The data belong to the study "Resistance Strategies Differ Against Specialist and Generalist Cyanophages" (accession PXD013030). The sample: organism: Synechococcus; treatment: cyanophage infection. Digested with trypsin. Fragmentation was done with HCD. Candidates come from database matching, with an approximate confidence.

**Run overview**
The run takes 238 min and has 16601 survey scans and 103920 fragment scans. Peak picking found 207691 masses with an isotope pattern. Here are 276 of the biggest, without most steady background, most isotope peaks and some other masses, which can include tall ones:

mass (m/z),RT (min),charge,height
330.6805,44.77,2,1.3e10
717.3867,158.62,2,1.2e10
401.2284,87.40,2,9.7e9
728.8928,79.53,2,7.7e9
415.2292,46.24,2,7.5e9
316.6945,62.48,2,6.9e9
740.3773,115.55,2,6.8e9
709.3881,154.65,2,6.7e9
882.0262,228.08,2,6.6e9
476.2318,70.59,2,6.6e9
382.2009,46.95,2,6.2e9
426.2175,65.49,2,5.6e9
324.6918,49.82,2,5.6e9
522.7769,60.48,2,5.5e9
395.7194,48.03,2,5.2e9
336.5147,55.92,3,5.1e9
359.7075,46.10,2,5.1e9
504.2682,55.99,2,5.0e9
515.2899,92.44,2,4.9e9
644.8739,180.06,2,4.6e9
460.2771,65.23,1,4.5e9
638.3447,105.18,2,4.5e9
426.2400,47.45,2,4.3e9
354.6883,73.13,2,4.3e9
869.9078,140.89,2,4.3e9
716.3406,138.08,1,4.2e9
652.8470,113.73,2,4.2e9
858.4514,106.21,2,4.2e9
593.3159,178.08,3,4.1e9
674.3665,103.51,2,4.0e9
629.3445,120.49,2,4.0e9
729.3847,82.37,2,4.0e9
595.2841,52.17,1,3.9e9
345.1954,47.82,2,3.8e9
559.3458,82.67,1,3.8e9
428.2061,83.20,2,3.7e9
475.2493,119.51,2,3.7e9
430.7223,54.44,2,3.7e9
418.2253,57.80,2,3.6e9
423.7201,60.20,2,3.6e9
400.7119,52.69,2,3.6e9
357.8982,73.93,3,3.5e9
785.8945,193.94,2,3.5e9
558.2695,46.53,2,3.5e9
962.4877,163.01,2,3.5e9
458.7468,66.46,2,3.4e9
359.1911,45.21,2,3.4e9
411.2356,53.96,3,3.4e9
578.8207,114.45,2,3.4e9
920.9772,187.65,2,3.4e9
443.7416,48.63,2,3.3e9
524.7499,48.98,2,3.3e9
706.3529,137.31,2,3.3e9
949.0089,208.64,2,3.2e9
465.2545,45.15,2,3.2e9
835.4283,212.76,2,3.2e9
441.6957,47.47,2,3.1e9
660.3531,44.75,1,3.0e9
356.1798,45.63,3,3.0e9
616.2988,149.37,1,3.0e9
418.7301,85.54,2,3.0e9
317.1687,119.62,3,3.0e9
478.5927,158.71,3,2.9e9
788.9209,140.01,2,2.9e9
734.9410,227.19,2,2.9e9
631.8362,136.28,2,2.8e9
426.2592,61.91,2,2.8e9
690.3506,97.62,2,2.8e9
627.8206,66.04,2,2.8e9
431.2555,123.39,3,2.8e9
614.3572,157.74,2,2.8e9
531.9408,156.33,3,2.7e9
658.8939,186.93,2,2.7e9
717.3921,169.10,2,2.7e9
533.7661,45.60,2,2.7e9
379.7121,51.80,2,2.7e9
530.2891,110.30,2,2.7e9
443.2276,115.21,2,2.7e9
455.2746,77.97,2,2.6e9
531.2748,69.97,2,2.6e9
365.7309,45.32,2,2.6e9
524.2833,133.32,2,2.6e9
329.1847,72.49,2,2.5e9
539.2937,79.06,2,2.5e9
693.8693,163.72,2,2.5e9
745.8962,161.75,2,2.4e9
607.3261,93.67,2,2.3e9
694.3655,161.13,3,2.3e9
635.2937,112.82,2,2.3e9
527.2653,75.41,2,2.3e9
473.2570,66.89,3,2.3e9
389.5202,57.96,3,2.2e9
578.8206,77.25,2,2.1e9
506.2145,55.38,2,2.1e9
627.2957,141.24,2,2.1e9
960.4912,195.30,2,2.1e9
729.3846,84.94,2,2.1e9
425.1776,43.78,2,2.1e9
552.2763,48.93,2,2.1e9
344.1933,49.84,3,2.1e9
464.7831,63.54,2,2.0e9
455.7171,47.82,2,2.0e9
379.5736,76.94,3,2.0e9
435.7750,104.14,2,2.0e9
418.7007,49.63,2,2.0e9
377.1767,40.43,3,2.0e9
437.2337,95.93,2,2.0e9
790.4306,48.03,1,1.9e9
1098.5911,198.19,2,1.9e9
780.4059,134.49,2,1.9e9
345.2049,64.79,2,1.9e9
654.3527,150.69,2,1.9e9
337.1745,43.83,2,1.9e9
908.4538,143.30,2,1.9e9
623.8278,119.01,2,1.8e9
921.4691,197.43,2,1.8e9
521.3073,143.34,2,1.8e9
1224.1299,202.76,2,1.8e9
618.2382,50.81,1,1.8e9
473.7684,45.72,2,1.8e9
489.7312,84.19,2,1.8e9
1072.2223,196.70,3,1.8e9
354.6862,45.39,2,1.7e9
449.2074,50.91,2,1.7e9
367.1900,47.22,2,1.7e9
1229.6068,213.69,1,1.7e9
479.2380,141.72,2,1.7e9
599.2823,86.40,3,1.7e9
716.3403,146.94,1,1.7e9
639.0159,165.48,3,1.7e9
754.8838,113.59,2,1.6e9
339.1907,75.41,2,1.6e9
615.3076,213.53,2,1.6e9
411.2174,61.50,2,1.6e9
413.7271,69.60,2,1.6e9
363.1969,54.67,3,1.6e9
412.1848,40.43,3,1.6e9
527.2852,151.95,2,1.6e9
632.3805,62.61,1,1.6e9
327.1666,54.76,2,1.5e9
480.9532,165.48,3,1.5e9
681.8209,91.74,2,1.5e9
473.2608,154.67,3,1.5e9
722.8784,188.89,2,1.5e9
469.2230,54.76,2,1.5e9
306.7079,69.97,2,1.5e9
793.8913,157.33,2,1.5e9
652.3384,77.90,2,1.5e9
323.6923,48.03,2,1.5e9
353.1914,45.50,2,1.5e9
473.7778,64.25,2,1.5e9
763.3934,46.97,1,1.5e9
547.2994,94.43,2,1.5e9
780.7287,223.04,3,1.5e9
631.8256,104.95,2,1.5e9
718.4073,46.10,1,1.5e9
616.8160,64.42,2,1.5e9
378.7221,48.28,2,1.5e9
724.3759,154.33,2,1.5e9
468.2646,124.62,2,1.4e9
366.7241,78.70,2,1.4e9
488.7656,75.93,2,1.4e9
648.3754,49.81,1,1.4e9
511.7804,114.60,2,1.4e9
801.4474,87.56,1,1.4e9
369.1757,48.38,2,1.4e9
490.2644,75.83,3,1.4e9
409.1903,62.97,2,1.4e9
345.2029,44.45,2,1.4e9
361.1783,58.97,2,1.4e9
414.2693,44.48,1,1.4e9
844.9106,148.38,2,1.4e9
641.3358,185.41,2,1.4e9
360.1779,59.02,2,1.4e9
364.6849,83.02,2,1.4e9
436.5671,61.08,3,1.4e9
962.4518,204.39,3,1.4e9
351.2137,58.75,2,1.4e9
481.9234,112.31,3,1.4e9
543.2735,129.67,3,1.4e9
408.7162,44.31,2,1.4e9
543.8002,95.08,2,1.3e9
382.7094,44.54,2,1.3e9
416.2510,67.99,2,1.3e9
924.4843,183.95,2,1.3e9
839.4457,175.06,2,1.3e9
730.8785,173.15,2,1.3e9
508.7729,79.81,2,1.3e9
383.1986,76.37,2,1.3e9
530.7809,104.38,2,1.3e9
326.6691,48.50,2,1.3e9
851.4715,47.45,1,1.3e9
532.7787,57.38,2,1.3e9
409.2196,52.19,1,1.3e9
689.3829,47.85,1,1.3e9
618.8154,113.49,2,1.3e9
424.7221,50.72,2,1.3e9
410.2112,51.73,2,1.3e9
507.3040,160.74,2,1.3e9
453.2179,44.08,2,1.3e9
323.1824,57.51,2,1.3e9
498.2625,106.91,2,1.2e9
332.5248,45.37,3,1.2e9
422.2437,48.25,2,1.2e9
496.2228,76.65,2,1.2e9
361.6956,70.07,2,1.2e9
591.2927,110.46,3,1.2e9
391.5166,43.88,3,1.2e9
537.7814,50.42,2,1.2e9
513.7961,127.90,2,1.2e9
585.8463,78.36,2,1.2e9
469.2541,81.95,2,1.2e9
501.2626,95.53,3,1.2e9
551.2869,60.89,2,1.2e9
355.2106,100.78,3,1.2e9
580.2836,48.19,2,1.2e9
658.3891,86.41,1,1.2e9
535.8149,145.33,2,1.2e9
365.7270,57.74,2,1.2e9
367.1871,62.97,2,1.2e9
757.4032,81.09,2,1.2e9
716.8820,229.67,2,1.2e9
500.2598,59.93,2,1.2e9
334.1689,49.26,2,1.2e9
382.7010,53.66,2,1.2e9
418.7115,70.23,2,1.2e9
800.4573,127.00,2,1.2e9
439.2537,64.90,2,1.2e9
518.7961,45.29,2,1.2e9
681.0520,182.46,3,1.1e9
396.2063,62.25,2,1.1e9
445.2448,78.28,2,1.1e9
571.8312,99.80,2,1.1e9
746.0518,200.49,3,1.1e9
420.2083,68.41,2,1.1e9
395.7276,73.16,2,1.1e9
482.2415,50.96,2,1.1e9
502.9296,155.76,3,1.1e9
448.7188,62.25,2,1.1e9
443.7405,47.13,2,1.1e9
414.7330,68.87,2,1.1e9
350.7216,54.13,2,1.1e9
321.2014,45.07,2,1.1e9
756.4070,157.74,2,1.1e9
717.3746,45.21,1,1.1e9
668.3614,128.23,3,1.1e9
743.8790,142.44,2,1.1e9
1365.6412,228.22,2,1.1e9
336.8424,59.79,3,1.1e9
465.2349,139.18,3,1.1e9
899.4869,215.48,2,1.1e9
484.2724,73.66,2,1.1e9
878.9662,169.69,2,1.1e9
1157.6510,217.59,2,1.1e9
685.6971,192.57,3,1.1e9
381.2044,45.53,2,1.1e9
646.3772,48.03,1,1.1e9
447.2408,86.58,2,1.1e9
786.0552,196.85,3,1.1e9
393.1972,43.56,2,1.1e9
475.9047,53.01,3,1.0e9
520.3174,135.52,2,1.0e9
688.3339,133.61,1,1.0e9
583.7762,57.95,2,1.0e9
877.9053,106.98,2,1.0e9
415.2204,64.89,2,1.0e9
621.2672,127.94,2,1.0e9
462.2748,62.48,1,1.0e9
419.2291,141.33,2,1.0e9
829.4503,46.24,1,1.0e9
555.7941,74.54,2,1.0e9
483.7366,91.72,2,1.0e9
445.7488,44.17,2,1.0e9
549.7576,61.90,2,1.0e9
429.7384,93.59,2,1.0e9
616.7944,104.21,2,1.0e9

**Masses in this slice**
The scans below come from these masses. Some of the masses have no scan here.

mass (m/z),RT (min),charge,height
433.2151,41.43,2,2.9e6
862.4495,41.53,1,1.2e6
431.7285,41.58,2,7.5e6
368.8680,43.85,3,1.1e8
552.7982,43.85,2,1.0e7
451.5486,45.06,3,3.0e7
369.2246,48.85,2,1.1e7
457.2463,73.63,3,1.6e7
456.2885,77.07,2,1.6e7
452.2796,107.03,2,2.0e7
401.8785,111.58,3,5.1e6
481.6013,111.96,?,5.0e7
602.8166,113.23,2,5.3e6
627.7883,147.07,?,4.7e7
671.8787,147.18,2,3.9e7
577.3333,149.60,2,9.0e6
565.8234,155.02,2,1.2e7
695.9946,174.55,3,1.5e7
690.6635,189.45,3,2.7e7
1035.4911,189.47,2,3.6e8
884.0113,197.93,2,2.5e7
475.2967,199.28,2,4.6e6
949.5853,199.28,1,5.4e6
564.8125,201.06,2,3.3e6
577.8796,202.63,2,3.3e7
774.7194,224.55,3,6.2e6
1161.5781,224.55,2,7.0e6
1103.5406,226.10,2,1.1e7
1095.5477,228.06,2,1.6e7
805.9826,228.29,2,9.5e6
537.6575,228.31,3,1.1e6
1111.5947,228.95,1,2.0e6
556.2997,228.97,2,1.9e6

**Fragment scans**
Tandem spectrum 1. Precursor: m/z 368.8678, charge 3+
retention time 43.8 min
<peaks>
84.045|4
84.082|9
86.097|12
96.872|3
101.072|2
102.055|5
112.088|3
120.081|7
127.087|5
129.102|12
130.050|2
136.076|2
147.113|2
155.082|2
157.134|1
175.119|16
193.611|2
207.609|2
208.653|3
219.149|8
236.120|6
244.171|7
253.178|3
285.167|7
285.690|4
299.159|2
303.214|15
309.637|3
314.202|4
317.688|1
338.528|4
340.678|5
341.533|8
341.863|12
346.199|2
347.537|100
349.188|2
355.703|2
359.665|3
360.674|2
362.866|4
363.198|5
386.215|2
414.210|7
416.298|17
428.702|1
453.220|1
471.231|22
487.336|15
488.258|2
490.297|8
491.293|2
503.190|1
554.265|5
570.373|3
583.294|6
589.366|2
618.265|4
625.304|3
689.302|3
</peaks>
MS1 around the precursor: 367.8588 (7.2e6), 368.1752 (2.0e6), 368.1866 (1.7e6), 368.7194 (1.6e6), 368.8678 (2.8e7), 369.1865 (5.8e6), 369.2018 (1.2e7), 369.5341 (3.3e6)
Potential peptides:
#1 RQEGM(ox)ALKR, probability 0.90
Fragment assignments: [(84.045, "immonium E-H2O"), (84.082, "immonium K-NH3"), (86.097, "immonium L/I"), (101.072, "immonium Q"), (102.055, "immonium E"), (112.088, "immonium R-NH3"), (175.119, "y(1)"), (207.609, "b(3) 2+"), (208.653, "y(3) 2+"), (236.120, "b(4) 2+"), (244.171, "y(4) 2+"), (285.167, "b(2)"), (285.690, "y(5)-CH4SO 2+"), (303.214, "y(2)"), (309.637, "b(5) 2+"), (314.202, "y(6)-CH4SO 2+"), (317.688, "y(5) 2+"), (346.199, "y(6) 2+"), (347.537, "parent-CH4SO 3+"), (362.866, "parent-H2O 3+"), (363.198, "parent-NH3 3+"), (386.215, "a(3)"), (414.210, "b(3)"), (416.298, "y(3)"), (453.220, "b(4)-H2O"), (471.231, "b(4)"), (487.336, "y(4)"), (554.265, "b(5)-CH4SO"), (570.373, "y(5)-CH4SO"), (618.265, "b(5)"), (625.304, "b(6)-CH4SO"), (689.302, "b(6)")]

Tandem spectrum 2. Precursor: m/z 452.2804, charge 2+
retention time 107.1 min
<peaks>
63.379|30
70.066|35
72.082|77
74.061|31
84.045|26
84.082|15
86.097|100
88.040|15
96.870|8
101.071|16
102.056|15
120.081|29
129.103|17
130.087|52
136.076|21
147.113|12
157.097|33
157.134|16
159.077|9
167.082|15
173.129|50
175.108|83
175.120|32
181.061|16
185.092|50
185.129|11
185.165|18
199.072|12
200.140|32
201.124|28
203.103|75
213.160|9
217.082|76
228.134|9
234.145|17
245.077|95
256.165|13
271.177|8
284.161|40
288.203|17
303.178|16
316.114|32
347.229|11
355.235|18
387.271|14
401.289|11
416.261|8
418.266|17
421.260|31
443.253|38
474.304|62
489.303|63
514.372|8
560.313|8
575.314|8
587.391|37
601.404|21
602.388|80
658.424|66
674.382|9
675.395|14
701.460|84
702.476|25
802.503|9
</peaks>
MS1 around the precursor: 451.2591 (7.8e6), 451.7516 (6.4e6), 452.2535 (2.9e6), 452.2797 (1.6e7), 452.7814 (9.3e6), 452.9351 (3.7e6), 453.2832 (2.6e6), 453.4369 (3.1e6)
Potential peptides:
#1 TTVIAALSK, probability 0.99
Fragment assignments: [(72.082, "immonium V"), (74.061, "a(1)"), (84.082, "immonium K-NH3"), (86.097, "immonium L/I"), (129.103, "y(1)-H2O"), (130.087, "y(1)-NH3"), (147.113, "y(1)"), (157.134, "internal IA-CO"), (175.108, "a(2)"), (185.092, "b(2)-H2O"), (185.129, "internal IA"), (185.165, "internal VI-CO"), (201.124, "y(4)-NH3 2+"), (203.103, "b(2)"), (213.160, "internal VI"), (234.145, "y(2)"), (256.165, "internal IAA"), (284.161, "b(3)-H2O"), (347.229, "y(3)"), (355.235, "internal VIAA"), (418.266, "y(4)"), (489.303, "y(5)"), (602.388, "y(6)"), (701.460, "y(7)"), (802.503, "y(8)")]

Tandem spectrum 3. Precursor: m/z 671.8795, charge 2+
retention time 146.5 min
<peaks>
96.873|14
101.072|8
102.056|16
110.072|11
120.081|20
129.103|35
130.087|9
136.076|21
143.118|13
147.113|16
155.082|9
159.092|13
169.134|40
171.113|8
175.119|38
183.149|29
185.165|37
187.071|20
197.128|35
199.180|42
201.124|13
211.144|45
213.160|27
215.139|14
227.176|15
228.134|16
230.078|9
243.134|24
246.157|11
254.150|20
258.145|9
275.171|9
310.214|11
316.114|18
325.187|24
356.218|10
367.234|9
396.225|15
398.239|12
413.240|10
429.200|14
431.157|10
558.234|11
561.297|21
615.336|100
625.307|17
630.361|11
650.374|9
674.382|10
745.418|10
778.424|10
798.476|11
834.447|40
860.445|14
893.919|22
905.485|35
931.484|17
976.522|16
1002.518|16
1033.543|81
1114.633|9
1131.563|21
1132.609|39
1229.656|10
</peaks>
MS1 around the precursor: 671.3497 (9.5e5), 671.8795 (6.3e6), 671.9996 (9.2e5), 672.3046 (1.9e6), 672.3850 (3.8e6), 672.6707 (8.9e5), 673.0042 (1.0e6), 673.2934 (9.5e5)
Potential peptides:
#1 IPVGAAGFEQVVR, probability 0.99
Fragment assignments: [(101.072, "immonium Q"), (102.056, "immonium E"), (120.081, "immonium F"), (175.119, "y(1)"), (183.149, "a(2)"), (211.144, "b(2)"), (228.134, "internal VGA"), (254.150, "internal PVG"), (310.214, "b(3)"), (325.187, "internal PVGA"), (367.234, "b(4)"), (396.225, "internal PVGAA"), (615.336, "y(12) 2+"), (630.361, "y(5)"), (834.447, "y(7)"), (905.485, "y(8)"), (976.522, "y(9)"), (1033.543, "y(10)"), (1132.609, "y(11)"), (1229.656, "y(12)")]

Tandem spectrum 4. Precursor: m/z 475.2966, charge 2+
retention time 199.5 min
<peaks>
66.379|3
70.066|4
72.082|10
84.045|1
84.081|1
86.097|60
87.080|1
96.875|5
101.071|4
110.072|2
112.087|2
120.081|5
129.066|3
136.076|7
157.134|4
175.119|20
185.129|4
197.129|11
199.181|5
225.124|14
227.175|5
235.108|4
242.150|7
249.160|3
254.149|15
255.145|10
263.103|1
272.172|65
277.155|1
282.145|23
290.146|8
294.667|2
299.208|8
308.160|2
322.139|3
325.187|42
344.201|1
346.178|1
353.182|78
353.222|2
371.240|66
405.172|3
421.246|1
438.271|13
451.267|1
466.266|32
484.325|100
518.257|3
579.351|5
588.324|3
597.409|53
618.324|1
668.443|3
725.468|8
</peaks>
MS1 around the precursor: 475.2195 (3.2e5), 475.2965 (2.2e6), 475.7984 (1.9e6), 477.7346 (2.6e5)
Potential peptides:
#1 (pyro)-QLGALLVPR, probability 0.99
Fragment assignments: [(70.066, "immonium P"), (72.082, "immonium V"), (84.045, "a(1)"), (86.097, "immonium L/I"), (101.071, "immonium Q"), (112.087, "immonium R-NH3"), (129.066, "internal GA"), (157.134, "internal AL-CO"), (175.119, "y(1)"), (185.129, "internal AL"), (197.129, "a(2)"), (199.181, "internal LL-CO"), (225.124, "b(2)"), (227.175, "internal LL"), (242.150, "internal LGA"), (254.149, "a(3)"), (255.145, "y(2)-NH3"), (272.172, "y(2)"), (282.145, "b(3)"), (299.208, "y(5) 2+"), (325.187, "a(4)"), (353.182, "b(4)"), (371.240, "y(3)"), (438.271, "a(5)"), (466.266, "b(5)"), (484.325, "y(4)"), (579.351, "b(6)"), (597.409, "y(5)"), (668.443, "y(6)"), (725.468, "y(7)")]

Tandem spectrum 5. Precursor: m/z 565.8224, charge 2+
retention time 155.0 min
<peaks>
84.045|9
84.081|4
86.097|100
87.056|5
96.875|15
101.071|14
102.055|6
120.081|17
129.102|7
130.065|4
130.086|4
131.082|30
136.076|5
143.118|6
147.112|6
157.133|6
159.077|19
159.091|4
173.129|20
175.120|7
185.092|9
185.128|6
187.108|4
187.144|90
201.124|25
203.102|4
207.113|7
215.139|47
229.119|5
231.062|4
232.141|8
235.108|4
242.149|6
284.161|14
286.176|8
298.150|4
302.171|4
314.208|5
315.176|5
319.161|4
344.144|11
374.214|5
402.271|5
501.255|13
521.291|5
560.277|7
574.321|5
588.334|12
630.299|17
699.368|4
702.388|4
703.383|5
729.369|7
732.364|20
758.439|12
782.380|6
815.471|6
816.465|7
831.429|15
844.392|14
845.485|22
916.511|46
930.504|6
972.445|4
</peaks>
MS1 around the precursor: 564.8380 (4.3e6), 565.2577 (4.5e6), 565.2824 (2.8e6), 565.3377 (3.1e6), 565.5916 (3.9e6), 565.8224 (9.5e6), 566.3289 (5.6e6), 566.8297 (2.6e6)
Potential peptides:
#1 TLASGIADALAK, probability 0.90
Fragment assignments: [(84.081, "immonium K-NH3"), (86.097, "immonium L/I"), (129.102, "y(1)-H2O"), (130.086, "y(1)-NH3"), (131.082, "internal AS-CO"), (147.112, "y(1)"), (157.133, "internal LA-CO"), (159.077, "internal AS"), (185.128, "internal LA"), (187.144, "a(2)"), (201.124, "y(2)-NH3"), (215.139, "b(2)"), (242.149, "internal GIA"), (286.176, "b(3)"), (314.208, "y(3)-NH3"), (402.271, "y(4)"), (588.334, "y(6)"), (729.369, "b(8)"), (758.439, "y(8)"), (916.511, "y(10)")]

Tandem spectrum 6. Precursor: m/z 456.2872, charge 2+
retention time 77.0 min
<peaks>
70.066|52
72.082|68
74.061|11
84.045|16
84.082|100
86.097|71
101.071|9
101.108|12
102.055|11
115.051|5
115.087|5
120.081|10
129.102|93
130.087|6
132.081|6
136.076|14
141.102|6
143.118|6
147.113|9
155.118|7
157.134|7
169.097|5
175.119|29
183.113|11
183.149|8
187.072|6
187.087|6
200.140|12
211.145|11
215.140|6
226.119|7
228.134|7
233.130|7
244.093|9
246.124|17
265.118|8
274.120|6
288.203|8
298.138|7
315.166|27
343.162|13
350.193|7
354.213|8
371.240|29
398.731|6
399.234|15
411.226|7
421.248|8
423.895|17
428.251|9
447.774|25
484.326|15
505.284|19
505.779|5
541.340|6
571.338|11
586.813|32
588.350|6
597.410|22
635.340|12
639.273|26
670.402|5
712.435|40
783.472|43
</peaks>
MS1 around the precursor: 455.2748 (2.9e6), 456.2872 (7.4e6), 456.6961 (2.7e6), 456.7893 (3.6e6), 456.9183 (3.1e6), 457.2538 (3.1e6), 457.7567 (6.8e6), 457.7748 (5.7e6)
Potential peptides:
#1 KADLIPVR, probability 0.99
Fragment assignments: [(70.066, "immonium P"), (72.082, "immonium V"), (84.082, "immonium K-NH3"), (86.097, "immonium L/I"), (101.108, "a(1)"), (175.119, "y(1)"), (183.113, "b(2)-NH3"), (183.149, "internal IP-CO"), (187.072, "internal AD"), (200.140, "b(2)"), (211.145, "internal IP"), (298.138, "b(3)-NH3"), (315.166, "b(3)"), (354.213, "y(3)-NH3"), (371.240, "y(3)"), (411.226, "b(4)-NH3"), (428.251, "b(4)"), (447.774, "parent-NH3 2+"), (484.326, "y(4)"), (541.340, "b(5)"), (597.410, "y(5)"), (712.435, "y(6)"), (783.472, "y(7)")]

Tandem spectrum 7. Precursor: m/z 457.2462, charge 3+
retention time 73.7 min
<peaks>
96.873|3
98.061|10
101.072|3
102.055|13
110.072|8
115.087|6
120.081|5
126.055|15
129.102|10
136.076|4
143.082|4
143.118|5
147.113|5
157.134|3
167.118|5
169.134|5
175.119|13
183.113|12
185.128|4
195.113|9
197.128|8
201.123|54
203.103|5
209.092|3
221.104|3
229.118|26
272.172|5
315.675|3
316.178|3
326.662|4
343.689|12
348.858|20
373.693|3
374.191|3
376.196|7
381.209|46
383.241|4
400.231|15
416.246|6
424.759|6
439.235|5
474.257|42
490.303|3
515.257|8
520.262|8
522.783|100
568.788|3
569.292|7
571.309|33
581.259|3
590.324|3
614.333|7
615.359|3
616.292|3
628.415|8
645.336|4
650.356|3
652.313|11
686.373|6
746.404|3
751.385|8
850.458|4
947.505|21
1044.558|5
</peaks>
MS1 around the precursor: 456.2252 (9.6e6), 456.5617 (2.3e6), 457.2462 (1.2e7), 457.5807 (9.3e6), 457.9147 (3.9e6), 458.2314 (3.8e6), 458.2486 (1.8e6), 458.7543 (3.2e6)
Potential peptides:
#1 VEPPPVVHDQPR, probability 0.99
Fragment assignments: [(101.072, "immonium Q"), (102.055, "immonium E"), (110.072, "immonium H"), (167.118, "internal PP-CO"), (169.134, "internal PV-CO"), (175.119, "y(1)"), (195.113, "internal PP"), (197.128, "internal PV"), (201.123, "a(2)"), (229.118, "b(2)"), (272.172, "y(2)"), (326.662, "y(5) 2+"), (348.858, "y(9) 3+"), (376.196, "y(6) 2+"), (381.209, "y(10) 3+"), (400.231, "y(3)"), (474.257, "y(8) 2+"), (490.303, "internal PPPVV"), (515.257, "y(4)"), (522.783, "y(9) 2+"), (571.309, "y(10) 2+"), (645.336, "internal PPVVHD"), (652.313, "y(5)"), (751.385, "y(6)"), (850.458, "y(7)"), (947.505, "y(8)"), (1044.558, "y(9)")]

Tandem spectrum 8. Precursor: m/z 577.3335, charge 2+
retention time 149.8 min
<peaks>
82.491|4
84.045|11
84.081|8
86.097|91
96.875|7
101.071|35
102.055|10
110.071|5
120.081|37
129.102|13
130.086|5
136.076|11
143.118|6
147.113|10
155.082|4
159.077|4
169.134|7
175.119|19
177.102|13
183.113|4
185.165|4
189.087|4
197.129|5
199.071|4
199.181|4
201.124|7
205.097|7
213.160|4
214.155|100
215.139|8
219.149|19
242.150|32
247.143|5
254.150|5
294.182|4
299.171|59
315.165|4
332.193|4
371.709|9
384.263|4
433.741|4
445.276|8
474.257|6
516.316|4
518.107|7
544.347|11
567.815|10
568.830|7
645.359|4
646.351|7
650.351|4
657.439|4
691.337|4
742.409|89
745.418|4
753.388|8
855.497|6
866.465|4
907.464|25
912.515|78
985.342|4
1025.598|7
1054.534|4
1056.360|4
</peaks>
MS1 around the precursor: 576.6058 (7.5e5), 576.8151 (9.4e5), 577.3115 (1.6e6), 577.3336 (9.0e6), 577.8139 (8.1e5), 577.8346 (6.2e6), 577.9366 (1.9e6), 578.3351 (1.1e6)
Potential peptides:
#1 (cam)-ALGLPEEIVR, probability 0.80
#2 none of these, probability 0.20
Fragment assignments: [(84.045, "immonium E-H2O"), (86.097, "immonium L/I"), (101.071, "a(1)"), (102.055, "immonium E"), (175.119, "y(1)"), (185.165, "internal IV-CO"), (213.160, "internal IV"), (214.155, "a(2)"), (242.150, "b(2)"), (299.171, "b(3)"), (371.709, "y(6) 2+"), (516.316, "y(4)"), (645.359, "y(5)"), (742.409, "y(6)"), (855.497, "y(7)"), (912.515, "y(8)"), (1025.598, "y(9)")]

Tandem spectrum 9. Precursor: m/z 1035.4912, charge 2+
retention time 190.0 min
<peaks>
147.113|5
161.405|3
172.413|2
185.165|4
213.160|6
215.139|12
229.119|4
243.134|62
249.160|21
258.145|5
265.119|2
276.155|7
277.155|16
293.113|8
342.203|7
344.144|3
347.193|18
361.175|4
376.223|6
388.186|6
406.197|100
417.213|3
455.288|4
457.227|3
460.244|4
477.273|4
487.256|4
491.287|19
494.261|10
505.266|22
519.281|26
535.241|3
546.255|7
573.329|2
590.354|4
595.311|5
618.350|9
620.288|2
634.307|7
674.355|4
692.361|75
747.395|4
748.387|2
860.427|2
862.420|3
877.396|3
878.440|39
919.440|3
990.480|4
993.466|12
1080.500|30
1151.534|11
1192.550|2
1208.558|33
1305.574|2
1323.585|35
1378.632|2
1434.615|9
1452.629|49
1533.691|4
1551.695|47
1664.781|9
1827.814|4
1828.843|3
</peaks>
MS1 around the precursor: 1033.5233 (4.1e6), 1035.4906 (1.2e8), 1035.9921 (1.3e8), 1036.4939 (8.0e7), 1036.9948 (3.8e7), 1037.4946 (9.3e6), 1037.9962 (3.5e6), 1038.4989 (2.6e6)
Potential peptides:
#1 IEYIVEDGASDWPTFAEK, probability 0.99
Fragment assignments: [(147.113, "y(1)"), (185.165, "internal IV-CO"), (213.160, "internal IV"), (215.139, "a(2)"), (229.119, "internal VE"), (243.134, "b(2)"), (249.160, "internal YI-CO"), (258.145, "y(2)-H2O"), (265.119, "internal EY-CO"), (276.155, "y(2)"), (277.155, "internal YI"), (293.113, "internal EY"), (342.203, "internal IVE"), (344.144, "internal VED"), (347.193, "y(3)"), (376.223, "internal YIV"), (388.186, "b(3)-H2O"), (406.197, "b(3)"), (417.213, "internal PTFA"), (457.227, "internal IVED"), (491.287, "a(4)"), (494.261, "y(4)"), (505.266, "internal EYIV"), (519.281, "b(4)"), (546.255, "internal PTFAE"), (590.354, "a(5)"), (595.311, "y(5)"), (618.350, "b(5)"), (674.355, "y(6)-H2O"), (692.361, "y(6)"), (747.395, "b(6)"), (860.427, "y(7)-H2O"), (862.420, "b(7)"), (878.440, "y(7)"), (919.440, "b(8)"), (990.480, "b(9)"), (993.466, "y(8)"), (1080.500, "y(9)"), (1151.534, "y(10)"), (1208.558, "y(11)"), (1305.574, "y(12)-H2O"), (1323.585, "y(12)"), (1434.615, "y(13)-H2O"), (1452.629, "y(13)"), (1533.691, "y(14)-H2O"), (1551.695, "y(14)"), (1664.781, "y(15)")]

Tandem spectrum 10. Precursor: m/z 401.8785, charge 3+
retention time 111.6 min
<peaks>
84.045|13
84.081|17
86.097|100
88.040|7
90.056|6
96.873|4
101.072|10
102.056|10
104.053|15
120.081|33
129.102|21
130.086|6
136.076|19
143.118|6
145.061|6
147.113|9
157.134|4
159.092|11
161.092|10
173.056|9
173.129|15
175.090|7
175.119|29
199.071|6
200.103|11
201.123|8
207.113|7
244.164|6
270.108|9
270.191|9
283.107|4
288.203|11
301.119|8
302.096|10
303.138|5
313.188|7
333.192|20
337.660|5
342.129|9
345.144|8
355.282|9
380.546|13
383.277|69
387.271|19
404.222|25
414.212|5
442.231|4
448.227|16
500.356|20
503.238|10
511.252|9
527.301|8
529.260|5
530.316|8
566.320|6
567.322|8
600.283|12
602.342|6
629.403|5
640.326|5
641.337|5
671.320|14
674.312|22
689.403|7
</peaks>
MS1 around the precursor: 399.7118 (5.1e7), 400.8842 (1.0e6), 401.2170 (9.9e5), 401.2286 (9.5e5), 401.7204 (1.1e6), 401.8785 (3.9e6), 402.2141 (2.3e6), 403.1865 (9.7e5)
Potential peptides:
#1 RLLM(ox)PEDWK, probability 0.99
Fragment assignments: [(84.045, "immonium E-H2O"), (84.081, "immonium K-NH3"), (86.097, "immonium L/I"), (88.040, "immonium D"), (102.056, "immonium E"), (104.053, "immonium M"), (129.102, "y(1)-H2O"), (130.086, "y(1)-NH3"), (147.113, "y(1)"), (159.092, "immonium W"), (270.191, "b(2)"), (333.192, "y(2)"), (337.660, "y(5) 2+"), (342.129, "internal PED"), (355.282, "a(3)"), (380.546, "parent-CH4SO 3+"), (383.277, "b(3)"), (529.260, "b(8) 2+"), (530.316, "b(4)"), (674.312, "y(5)")]

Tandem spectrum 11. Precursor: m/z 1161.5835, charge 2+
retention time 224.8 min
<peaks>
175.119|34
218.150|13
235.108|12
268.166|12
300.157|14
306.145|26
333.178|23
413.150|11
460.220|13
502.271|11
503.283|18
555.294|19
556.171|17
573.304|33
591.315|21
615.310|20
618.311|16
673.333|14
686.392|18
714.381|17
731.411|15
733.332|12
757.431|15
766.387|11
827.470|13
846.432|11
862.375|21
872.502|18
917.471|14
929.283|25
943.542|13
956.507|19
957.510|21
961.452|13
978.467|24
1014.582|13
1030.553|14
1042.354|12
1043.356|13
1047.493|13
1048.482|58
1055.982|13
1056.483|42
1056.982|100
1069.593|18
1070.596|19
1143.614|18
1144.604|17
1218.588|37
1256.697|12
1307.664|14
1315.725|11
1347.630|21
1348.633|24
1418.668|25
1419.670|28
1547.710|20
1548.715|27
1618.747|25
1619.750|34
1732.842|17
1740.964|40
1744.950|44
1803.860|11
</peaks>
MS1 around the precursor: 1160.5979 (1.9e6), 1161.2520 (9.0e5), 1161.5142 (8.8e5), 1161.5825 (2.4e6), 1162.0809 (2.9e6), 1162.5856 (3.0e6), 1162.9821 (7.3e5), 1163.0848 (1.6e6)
Potential peptides:
#1 SFALTALAEAEGISVEDDAVDAK, probability 0.90
Fragment assignments: [(218.150, "y(2)"), (235.108, "b(2)"), (300.157, "internal EGI"), (306.145, "b(3)"), (333.178, "y(3)"), (502.271, "b(5)-H2O"), (503.283, "y(5)"), (573.304, "b(6)-H2O"), (591.315, "b(6)"), (618.311, "y(6)"), (686.392, "b(7)-H2O"), (733.332, "y(7)"), (757.431, "b(8)-H2O"), (862.375, "y(8)"), (957.510, "b(10)-H2O"), (961.452, "y(9)"), (1048.482, "y(10)"), (1218.588, "y(12)"), (1347.630, "y(13)"), (1348.633, "y(13) isotope"), (1418.668, "y(14)"), (1419.670, "y(14) isotope"), (1547.710, "y(15)"), (1548.715, "y(15) isotope"), (1618.747, "y(16)"), (1619.750, "y(16) isotope")]

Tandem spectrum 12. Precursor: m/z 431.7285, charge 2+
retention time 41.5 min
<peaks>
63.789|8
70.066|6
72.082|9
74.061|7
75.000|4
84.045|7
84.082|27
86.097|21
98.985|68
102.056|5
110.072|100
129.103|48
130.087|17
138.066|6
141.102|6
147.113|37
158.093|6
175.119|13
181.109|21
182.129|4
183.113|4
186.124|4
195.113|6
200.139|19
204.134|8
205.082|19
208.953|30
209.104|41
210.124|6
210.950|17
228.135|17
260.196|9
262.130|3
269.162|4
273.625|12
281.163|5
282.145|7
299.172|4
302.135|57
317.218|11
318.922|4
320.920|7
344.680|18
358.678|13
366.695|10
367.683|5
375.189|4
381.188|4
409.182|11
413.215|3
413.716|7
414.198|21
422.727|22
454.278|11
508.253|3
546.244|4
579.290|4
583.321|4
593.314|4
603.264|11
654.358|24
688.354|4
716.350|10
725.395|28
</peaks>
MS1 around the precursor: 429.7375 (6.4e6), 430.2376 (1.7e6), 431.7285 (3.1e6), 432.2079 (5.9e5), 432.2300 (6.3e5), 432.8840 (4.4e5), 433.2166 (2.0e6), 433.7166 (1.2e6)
Potential peptides:
#1 HAAEHGLK, probability 0.90
Fragment assignments: [(84.045, "immonium E-H2O"), (84.082, "immonium K-NH3"), (86.097, "immonium L/I"), (102.056, "immonium E"), (110.072, "immonium H"), (129.103, "y(1)-H2O"), (130.087, "y(1)-NH3"), (147.113, "y(1)"), (181.109, "a(2)"), (209.104, "b(2)"), (260.196, "y(2)"), (262.130, "b(3)-H2O"), (273.625, "b(5) 2+"), (302.135, "b(6) 2+"), (317.218, "y(3)"), (358.678, "b(7) 2+"), (381.188, "a(4)"), (409.182, "b(4)"), (422.727, "parent-H2O 2+"), (454.278, "y(4)"), (546.244, "b(5)"), (583.321, "y(5)"), (603.264, "b(6)"), (654.358, "y(6)"), (688.354, "a(7)"), (716.350, "b(7)"), (725.395, "y(7)")]

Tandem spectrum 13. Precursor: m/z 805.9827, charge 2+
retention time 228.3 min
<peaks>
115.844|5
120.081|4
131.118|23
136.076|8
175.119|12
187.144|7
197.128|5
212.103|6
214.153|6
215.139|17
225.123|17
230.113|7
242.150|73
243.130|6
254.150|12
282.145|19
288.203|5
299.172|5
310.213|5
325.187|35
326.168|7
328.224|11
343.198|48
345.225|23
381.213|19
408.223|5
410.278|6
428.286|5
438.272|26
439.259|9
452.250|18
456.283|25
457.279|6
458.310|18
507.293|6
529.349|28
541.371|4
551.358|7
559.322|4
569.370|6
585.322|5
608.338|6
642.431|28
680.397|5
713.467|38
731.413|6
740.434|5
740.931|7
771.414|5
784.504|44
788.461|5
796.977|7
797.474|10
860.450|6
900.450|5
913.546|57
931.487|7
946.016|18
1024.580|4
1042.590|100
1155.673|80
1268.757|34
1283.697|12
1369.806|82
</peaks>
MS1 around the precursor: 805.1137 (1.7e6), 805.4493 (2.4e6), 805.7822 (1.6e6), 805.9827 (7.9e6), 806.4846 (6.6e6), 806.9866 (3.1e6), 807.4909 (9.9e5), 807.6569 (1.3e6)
Potential peptides:
#1 IQTLLEEAALALGLR, probability 0.99
Fragment assignments: [(175.119, "y(1)"), (187.144, "internal TL-CO"), (197.128, "internal TL-H2O"), (212.103, "internal QT-H2O"), (214.153, "a(2)"), (215.139, "internal TL"), (225.123, "b(2)-NH3"), (230.113, "internal QT"), (242.150, "b(2)"), (288.203, "y(2)"), (310.213, "internal TLL-H2O"), (325.187, "b(3)-H2O"), (326.168, "b(3)-NH3"), (328.224, "internal TLL"), (343.198, "b(3)"), (345.225, "y(3)"), (428.286, "a(4)"), (438.272, "b(4)-H2O"), (439.259, "b(4)-NH3"), (456.283, "b(4)"), (457.279, "y(9) 2+"), (458.310, "y(4)"), (529.349, "y(5)"), (541.371, "a(5)"), (551.358, "b(5)-H2O"), (569.370, "b(5)"), (642.431, "y(6)"), (680.397, "b(6)-H2O"), (713.467, "y(7)"), (740.434, "y(14)-H2O 2+"), (740.931, "y(14)-H2O 2+ isotope"), (784.504, "y(8)"), (796.977, "parent-H2O 2+"), (797.474, "parent-H2O 2+ isotope"), (913.546, "y(9)"), (1024.580, "y(10)-H2O"), (1042.590, "y(10)"), (1155.673, "y(11)"), (1268.757, "y(12)"), (1369.806, "y(13)")]

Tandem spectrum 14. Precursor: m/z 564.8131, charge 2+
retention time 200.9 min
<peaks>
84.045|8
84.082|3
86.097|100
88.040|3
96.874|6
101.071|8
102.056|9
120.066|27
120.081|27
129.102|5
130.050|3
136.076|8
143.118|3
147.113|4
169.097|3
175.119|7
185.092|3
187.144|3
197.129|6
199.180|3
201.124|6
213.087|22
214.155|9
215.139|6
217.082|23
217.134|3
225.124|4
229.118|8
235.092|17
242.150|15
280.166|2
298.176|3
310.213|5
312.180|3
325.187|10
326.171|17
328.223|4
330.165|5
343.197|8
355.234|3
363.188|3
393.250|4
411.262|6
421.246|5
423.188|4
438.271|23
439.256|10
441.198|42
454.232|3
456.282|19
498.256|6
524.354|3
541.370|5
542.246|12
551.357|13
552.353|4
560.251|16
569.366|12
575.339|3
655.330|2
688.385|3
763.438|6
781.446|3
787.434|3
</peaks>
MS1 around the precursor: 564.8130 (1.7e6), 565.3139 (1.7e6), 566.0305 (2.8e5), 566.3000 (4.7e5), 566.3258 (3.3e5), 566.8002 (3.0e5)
Potential peptides:
#1 QLTLIPDLDT, probability 0.99
Fragment assignments: [(84.045, "immonium Q-NH3"), (86.097, "immonium L/I"), (88.040, "immonium D"), (101.071, "a(1)"), (102.056, "y(1)-H2O"), (120.066, "y(1)"), (185.092, "internal PD-CO"), (187.144, "internal LT-CO"), (197.129, "internal LT-H2O"), (201.124, "internal DL-CO"), (213.087, "internal PD"), (214.155, "a(2)"), (215.139, "internal LT"), (217.082, "y(2)-H2O"), (225.124, "b(2)-NH3"), (229.118, "internal DL"), (235.092, "y(2)"), (242.150, "b(2)"), (310.213, "internal LTL-H2O"), (325.187, "b(3)-H2O"), (326.171, "b(3)-NH3"), (328.223, "internal LTL"), (330.165, "y(3)-H2O"), (343.197, "b(3)"), (438.271, "b(4)-H2O"), (439.256, "b(4)-NH3"), (441.198, "internal PDLD"), (456.282, "b(4)"), (541.370, "a(5)"), (542.246, "y(5)-H2O"), (551.357, "b(5)-H2O"), (560.251, "y(5)"), (569.366, "b(5)"), (655.330, "y(6)-H2O"), (763.438, "b(7)-H2O"), (781.446, "b(7)")]

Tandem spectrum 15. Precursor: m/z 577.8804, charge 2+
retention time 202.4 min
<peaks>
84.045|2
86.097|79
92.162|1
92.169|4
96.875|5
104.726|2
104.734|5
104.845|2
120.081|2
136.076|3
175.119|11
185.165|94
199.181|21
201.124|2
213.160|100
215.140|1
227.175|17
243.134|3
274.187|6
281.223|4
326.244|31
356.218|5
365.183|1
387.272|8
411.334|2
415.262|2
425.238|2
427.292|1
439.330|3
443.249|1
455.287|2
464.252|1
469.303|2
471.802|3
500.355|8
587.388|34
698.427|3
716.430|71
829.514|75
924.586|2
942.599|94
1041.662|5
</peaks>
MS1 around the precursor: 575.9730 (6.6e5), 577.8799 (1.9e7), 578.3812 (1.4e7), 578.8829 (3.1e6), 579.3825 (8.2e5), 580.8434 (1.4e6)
Potential peptides:
#1 LVILESILVR, probability 0.99
Fragment assignments: [(84.045, "immonium E-H2O"), (86.097, "immonium L/I"), (175.119, "y(1)"), (185.165, "a(2)"), (199.181, "internal IL-CO"), (201.124, "internal SI"), (213.160, "b(2)"), (215.140, "internal LE-CO"), (227.175, "internal IL"), (243.134, "internal LE"), (274.187, "y(2)"), (326.244, "b(3)"), (356.218, "internal ILE"), (387.272, "y(3)"), (411.334, "a(4)"), (415.262, "y(7) 2+"), (439.330, "b(4)"), (443.249, "internal ILES"), (455.287, "internal VILE"), (471.802, "y(8) 2+"), (500.355, "y(4)"), (587.388, "y(5)"), (716.430, "y(6)"), (829.514, "y(7)"), (924.586, "y(8)-H2O"), (942.599, "y(8)"), (1041.662, "y(9)")]

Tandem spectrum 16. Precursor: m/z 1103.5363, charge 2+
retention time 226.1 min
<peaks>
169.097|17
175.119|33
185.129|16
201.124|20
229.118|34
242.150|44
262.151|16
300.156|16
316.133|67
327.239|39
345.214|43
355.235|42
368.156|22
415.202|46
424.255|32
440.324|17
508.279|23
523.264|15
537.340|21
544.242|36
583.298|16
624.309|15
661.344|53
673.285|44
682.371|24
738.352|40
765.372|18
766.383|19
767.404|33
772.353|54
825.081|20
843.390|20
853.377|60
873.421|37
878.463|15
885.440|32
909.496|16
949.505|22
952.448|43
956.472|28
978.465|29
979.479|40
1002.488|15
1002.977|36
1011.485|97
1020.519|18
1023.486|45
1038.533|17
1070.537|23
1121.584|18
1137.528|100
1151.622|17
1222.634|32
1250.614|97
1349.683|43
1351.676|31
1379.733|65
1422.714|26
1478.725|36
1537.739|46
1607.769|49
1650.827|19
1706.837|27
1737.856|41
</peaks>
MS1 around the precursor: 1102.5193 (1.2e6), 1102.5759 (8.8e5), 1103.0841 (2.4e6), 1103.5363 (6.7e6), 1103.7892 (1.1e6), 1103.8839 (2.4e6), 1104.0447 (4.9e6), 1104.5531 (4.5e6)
Potential peptides:
#1 AIPAM(ox)VEEVINAVDNTNFSR, probability 0.85
#2 none of these, probability 0.15
Fragment assignments: [(175.119, "y(1)"), (185.129, "b(2)"), (262.151, "y(2)"), (316.133, "internal PAM(ox)"), (415.202, "internal PAM(ox)V"), (523.264, "y(4)"), (544.242, "internal PAM(ox)VE"), (624.309, "y(5)"), (673.285, "internal PAM(ox)VEE"), (738.352, "y(6)"), (853.377, "y(7)"), (952.448, "y(8)"), (956.472, "b(9)"), (979.479, "y(18)-CH4SO 2+"), (1002.488, "y(18)-H2O 2+"), (1002.977, "y(18)-NH3 2+"), (1011.485, "y(18) 2+"), (1023.486, "y(9)"), (1137.528, "y(10)"), (1250.614, "y(11)"), (1349.683, "y(12)"), (1478.725, "y(13)"), (1607.769, "y(14)"), (1706.837, "y(15)")]

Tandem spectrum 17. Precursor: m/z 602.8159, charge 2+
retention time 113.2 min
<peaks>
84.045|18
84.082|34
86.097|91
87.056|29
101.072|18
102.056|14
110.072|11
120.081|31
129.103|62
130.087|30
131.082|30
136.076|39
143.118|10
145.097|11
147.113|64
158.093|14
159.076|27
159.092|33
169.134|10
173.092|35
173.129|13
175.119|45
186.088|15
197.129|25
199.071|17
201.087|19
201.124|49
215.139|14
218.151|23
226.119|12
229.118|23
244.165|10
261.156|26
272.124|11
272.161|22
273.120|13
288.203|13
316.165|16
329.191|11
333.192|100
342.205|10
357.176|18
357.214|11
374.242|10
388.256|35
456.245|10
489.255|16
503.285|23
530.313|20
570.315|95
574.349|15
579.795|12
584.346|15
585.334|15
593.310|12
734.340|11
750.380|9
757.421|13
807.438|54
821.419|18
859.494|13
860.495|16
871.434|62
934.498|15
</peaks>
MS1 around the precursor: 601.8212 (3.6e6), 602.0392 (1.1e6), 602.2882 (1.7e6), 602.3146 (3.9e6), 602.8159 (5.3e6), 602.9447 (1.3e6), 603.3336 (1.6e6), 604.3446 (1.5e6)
Potential peptides:
#1 RLLM(ox)PEDWK isolated at M+1, probability 0.50
#2 none of these, probability 0.50
Fragment assignments: [(84.045, "immonium E-H2O"), (84.082, "immonium K-NH3"), (86.097, "immonium L/I"), (102.056, "immonium E"), (129.103, "y(1)-H2O"), (130.087, "y(1)-NH3"), (147.113, "y(1)"), (159.092, "immonium W"), (316.165, "y(2)-NH3"), (333.192, "y(2)"), (530.313, "b(4)"), (570.315, "parent-CH4SO 2+"), (593.310, "parent-H2O 2+"), (807.438, "b(7)-CH4SO"), (871.434, "b(7)")]

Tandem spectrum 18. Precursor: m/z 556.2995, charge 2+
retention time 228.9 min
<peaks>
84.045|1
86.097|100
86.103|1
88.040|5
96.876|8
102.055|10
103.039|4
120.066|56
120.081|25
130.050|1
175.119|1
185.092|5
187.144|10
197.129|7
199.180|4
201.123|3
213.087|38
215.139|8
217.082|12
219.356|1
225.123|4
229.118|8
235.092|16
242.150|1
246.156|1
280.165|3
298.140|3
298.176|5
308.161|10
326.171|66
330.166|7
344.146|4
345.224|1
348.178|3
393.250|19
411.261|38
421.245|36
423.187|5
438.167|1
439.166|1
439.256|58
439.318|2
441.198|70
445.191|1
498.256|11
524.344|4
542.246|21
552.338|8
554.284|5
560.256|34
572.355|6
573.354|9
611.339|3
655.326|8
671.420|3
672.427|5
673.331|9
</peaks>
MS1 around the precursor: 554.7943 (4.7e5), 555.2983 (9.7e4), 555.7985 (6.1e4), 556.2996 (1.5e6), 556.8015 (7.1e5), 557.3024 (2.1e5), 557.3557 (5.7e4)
Against scan 14, the neutral mass is about 17.03 Da lighter. The peaks in common include scan 14's y(1), y(2) and y(5). Moved by the same mass: that scan's b(2) to 225.123, b(3) to 326.171, b(4) to 439.256, b(5) to 552.338.
Potential peptides:
#1 (pyro)-QLTLIPDLDT, probability 0.99
Fragment assignments: [(84.045, "a(1)"), (86.097, "immonium L/I"), (88.040, "immonium D"), (102.055, "y(1)-H2O"), (120.066, "y(1)"), (185.092, "internal PD-CO"), (187.144, "internal LT-CO"), (197.129, "a(2)"), (201.123, "internal DL-CO"), (213.087, "internal PD"), (215.139, "internal LT"), (217.082, "y(2)-H2O"), (225.123, "b(2)"), (229.118, "internal DL"), (235.092, "y(2)"), (298.176, "a(3)"), (308.161, "b(3)-H2O"), (326.171, "b(3)"), (330.166, "y(3)-H2O"), (344.146, "internal DLD"), (348.178, "y(3)"), (411.261, "a(4)"), (421.245, "b(4)-H2O"), (439.256, "b(4)"), (441.198, "internal PDLD"), (445.191, "y(4)-H2O"), (524.344, "a(5)"), (542.246, "y(5)-H2O"), (552.338, "b(5)"), (560.256, "y(5)"), (655.326, "y(6)-H2O")]

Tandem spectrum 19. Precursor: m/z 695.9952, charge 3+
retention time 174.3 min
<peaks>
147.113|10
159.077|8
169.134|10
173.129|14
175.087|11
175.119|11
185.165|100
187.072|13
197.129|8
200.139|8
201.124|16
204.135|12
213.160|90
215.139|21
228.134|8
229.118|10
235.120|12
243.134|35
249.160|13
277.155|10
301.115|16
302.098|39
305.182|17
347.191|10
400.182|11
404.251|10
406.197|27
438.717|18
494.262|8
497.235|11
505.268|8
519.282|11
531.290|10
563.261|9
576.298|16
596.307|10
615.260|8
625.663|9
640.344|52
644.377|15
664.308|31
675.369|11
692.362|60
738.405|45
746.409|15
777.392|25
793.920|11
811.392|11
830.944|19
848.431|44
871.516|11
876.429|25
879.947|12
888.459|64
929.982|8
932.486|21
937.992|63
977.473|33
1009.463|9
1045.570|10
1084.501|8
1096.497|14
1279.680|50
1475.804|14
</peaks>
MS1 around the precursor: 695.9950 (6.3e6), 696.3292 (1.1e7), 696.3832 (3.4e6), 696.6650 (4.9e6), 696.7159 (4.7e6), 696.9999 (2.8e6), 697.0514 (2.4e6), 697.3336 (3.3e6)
Relative to scan 9, this peptide measures about 16.00 Da heavier. Shared peaks include scan 9's b(2), b(3), b(4), y(1), y(3), y(4) and y(6). Shifted by that mass: scan 9's y(8) to 1009.463, y(9) to 1096.497.
Potential peptides:
#1 IEYIVEDGASDW(ox)PTFAEK, probability 0.75
#2 none of these, probability 0.25
Fragment assignments: [(147.113, "y(1)"), (215.139, "a(2)"), (243.134, "b(2)"), (347.191, "y(3)"), (406.197, "b(3)"), (438.717, "y(7)-H2O 2+"), (494.262, "y(4)"), (519.282, "b(4)"), (692.362, "y(6)"), (876.429, "y(7)-H2O"), (1009.463, "y(8)"), (1096.497, "y(9)")]

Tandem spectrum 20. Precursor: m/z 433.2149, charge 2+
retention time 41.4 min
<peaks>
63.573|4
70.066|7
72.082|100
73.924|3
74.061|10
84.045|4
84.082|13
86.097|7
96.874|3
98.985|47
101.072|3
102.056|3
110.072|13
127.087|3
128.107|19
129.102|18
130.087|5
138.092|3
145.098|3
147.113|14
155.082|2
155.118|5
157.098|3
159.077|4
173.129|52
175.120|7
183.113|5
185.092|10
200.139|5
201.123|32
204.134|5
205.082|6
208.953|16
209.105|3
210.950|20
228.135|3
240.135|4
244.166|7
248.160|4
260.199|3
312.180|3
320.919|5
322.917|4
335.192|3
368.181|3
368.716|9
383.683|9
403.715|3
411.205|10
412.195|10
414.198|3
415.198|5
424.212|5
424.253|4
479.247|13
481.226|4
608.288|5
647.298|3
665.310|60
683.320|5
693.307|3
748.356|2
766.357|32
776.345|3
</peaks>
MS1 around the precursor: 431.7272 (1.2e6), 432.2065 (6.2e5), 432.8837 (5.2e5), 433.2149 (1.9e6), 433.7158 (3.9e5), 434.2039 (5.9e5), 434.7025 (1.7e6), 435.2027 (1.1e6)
Potential peptides:
#1 VTGEGSSTK, probability 0.90
Fragment assignments: [(72.082, "immonium V"), (74.061, "immonium T"), (84.045, "immonium E-H2O"), (84.082, "immonium K-NH3"), (102.056, "immonium E"), (129.102, "y(1)-H2O"), (130.087, "y(1)-NH3"), (147.113, "y(1)"), (159.077, "internal TG"), (173.129, "a(2)"), (183.113, "b(2)-H2O"), (201.123, "b(2)"), (240.135, "b(3)-H2O"), (248.160, "y(2)"), (335.192, "y(3)"), (383.683, "y(8) 2+"), (424.212, "parent-H2O 2+"), (479.247, "y(5)"), (608.288, "y(6)"), (647.298, "y(7)-H2O"), (665.310, "y(7)"), (766.357, "y(8)")]

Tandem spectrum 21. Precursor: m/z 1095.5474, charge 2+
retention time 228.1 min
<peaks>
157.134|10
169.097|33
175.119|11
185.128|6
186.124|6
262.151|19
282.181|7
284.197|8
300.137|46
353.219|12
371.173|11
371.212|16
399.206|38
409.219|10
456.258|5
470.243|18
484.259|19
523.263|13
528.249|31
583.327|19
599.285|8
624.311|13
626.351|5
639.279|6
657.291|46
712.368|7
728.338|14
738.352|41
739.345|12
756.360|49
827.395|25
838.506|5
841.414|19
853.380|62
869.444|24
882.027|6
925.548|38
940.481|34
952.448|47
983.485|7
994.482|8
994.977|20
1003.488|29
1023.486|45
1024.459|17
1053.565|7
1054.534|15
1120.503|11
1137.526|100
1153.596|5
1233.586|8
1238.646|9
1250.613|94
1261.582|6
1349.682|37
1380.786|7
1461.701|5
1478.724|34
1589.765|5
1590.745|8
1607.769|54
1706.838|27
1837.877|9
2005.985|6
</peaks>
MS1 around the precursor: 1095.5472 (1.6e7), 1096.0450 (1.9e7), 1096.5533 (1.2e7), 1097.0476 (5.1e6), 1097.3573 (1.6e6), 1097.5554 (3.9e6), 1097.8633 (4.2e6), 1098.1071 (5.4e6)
Relative to scan 16, the neutral mass is about 15.98 Da lighter. The peaks in common include that scan's y(8), y(9), y(10), y(11), y(12), y(13), y(14) and y(15). Shifted by that mass, divided by the ion's charge: that scan's b(9) to 940.481, y(18) 2+ to 1003.488.
Potential peptides:
#1 AIPAMVEEVINAVDNTNFSR, probability 0.99
Fragment assignments: [(157.134, "a(2)"), (169.097, "internal PA"), (175.119, "y(1)"), (185.128, "b(2)"), (262.151, "y(2)"), (282.181, "b(3)"), (300.137, "internal PAM"), (353.219, "b(4)"), (399.206, "internal PAMV"), (409.219, "y(3)"), (484.259, "b(5)"), (523.263, "y(4)"), (528.249, "internal PAMVE"), (583.327, "b(6)"), (624.311, "y(5)"), (657.291, "internal PAMVEE"), (712.368, "b(7)"), (738.352, "y(6)"), (841.414, "b(8)"), (853.380, "y(7)"), (940.481, "b(9)"), (952.448, "y(8)"), (994.482, "y(18)-H2O 2+"), (994.977, "y(18)-NH3 2+"), (1003.488, "y(18) 2+"), (1023.486, "y(9)"), (1053.565, "b(10)"), (1120.503, "y(10)-NH3"), (1137.526, "y(10)"), (1233.586, "y(11)-NH3"), (1238.646, "b(12)"), (1250.613, "y(11)"), (1349.682, "y(12)"), (1461.701, "y(13)-NH3"), (1478.724, "y(13)"), (1589.765, "y(14)-H2O"), (1590.745, "y(14)-NH3"), (1607.769, "y(14)"), (1706.838, "y(15)"), (1837.877, "y(16)")]

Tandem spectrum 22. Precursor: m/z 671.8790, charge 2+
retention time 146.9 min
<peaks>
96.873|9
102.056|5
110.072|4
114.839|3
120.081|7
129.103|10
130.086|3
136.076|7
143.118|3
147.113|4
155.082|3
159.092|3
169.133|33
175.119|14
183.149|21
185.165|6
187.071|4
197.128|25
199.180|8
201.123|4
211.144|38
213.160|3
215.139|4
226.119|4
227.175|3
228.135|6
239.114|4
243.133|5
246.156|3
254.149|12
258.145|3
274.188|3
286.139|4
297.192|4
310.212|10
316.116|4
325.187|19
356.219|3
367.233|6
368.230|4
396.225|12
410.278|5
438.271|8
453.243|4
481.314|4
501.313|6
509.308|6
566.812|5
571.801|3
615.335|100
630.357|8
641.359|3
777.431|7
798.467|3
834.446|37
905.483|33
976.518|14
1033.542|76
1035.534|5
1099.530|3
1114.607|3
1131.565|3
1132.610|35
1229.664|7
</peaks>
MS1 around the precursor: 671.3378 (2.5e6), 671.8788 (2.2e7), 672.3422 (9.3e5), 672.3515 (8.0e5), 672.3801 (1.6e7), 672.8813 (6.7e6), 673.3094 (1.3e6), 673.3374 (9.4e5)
The same precursor as scan 3 and at about the same time. The peaks in common include scan 3's y(5), y(7), y(8), y(9), y(10), y(11), y(12) and y(12) 2+.
Potential peptides:
#1 IPVGAAGFEQVVR, probability 0.99
Fragment assignments: [(102.056, "immonium E"), (120.081, "immonium F"), (169.133, "internal PV-CO"), (175.119, "y(1)"), (183.149, "a(2)"), (197.128, "internal PV"), (211.144, "b(2)"), (228.135, "internal QV"), (254.149, "internal PVG"), (274.188, "y(2)"), (310.212, "b(3)"), (325.187, "internal PVGA"), (367.233, "b(4)"), (396.225, "internal PVGAA"), (410.278, "a(5)"), (438.271, "b(5)"), (453.243, "y(8) 2+"), (481.314, "a(6)"), (501.313, "y(4)"), (509.308, "b(6)"), (566.812, "y(11) 2+"), (615.335, "y(12) 2+"), (630.357, "y(5)"), (777.431, "y(6)"), (834.446, "y(7)"), (905.483, "y(8)"), (976.518, "y(9)"), (1033.542, "y(10)"), (1114.607, "y(11)-H2O"), (1132.610, "y(11)"), (1229.664, "y(12)")]

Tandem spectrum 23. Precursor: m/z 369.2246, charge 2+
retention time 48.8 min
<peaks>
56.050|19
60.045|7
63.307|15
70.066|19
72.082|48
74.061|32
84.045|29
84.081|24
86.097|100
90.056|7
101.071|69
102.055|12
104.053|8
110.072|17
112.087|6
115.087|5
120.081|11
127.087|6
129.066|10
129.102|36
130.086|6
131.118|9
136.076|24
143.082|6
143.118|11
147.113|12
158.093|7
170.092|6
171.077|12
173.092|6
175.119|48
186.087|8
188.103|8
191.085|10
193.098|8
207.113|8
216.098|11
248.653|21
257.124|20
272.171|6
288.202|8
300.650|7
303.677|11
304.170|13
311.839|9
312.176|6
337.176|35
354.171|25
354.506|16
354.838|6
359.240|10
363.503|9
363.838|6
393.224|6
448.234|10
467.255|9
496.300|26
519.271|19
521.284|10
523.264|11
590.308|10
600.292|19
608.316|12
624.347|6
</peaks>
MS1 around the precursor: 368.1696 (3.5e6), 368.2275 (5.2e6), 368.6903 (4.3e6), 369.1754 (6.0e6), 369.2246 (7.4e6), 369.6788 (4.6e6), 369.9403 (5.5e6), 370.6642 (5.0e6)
Potential peptides:
#1 GAIHLAR, probability 0.45
#2 none of these, probability 0.55
Fragment assignments: [(86.097, "immonium L/I"), (101.071, "a(2)"), (110.072, "immonium H"), (112.087, "immonium R-NH3"), (129.066, "b(2)"), (158.093, "y(1)-NH3"), (175.119, "y(1)"), (248.653, "y(4) 2+"), (359.240, "y(3)"), (496.300, "y(4)")]

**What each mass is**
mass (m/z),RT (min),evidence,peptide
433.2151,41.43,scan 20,VTGEGSSTK
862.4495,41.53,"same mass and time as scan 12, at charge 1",HAAEHGLK
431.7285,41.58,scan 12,HAAEHGLK
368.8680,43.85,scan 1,RQEGM(ox)ALKR
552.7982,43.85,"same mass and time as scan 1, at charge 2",RQEGM(ox)ALKR
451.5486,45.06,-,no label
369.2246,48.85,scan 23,GAIHLAR (only a guess)
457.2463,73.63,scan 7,VEPPPVVHDQPR
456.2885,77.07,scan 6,KADLIPVR
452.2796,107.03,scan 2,TTVIAALSK
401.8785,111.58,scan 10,RLLM(ox)PEDWK
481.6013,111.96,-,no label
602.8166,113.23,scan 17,RLLM(ox)PEDWK isolated at M+1 (uncertain)
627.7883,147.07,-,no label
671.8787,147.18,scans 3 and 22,IPVGAAGFEQVVR
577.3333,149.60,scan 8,(cam)-ALGLPEEIVR (uncertain)
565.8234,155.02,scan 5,TLASGIADALAK
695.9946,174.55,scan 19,IEYIVEDGASDW(ox)PTFAEK (uncertain)
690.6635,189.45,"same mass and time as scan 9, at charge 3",IEYIVEDGASDWPTFAEK
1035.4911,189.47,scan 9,IEYIVEDGASDWPTFAEK
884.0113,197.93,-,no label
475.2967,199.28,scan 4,(pyro)-QLGALLVPR
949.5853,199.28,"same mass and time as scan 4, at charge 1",(pyro)-QLGALLVPR
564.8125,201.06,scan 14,QLTLIPDLDT
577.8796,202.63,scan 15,LVILESILVR
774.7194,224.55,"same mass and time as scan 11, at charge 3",SFALTALAEAEGISVEDDAVDAK
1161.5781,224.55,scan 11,SFALTALAEAEGISVEDDAVDAK
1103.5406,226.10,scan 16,AIPAM(ox)VEEVINAVDNTNFSR
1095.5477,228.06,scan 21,AIPAMVEEVINAVDNTNFSR
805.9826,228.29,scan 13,IQTLLEEAALALGLR
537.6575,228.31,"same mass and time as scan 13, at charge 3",IQTLLEEAALALGLR
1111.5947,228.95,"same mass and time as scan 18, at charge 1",(pyro)-QLTLIPDLDT
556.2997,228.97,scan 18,(pyro)-QLTLIPDLDT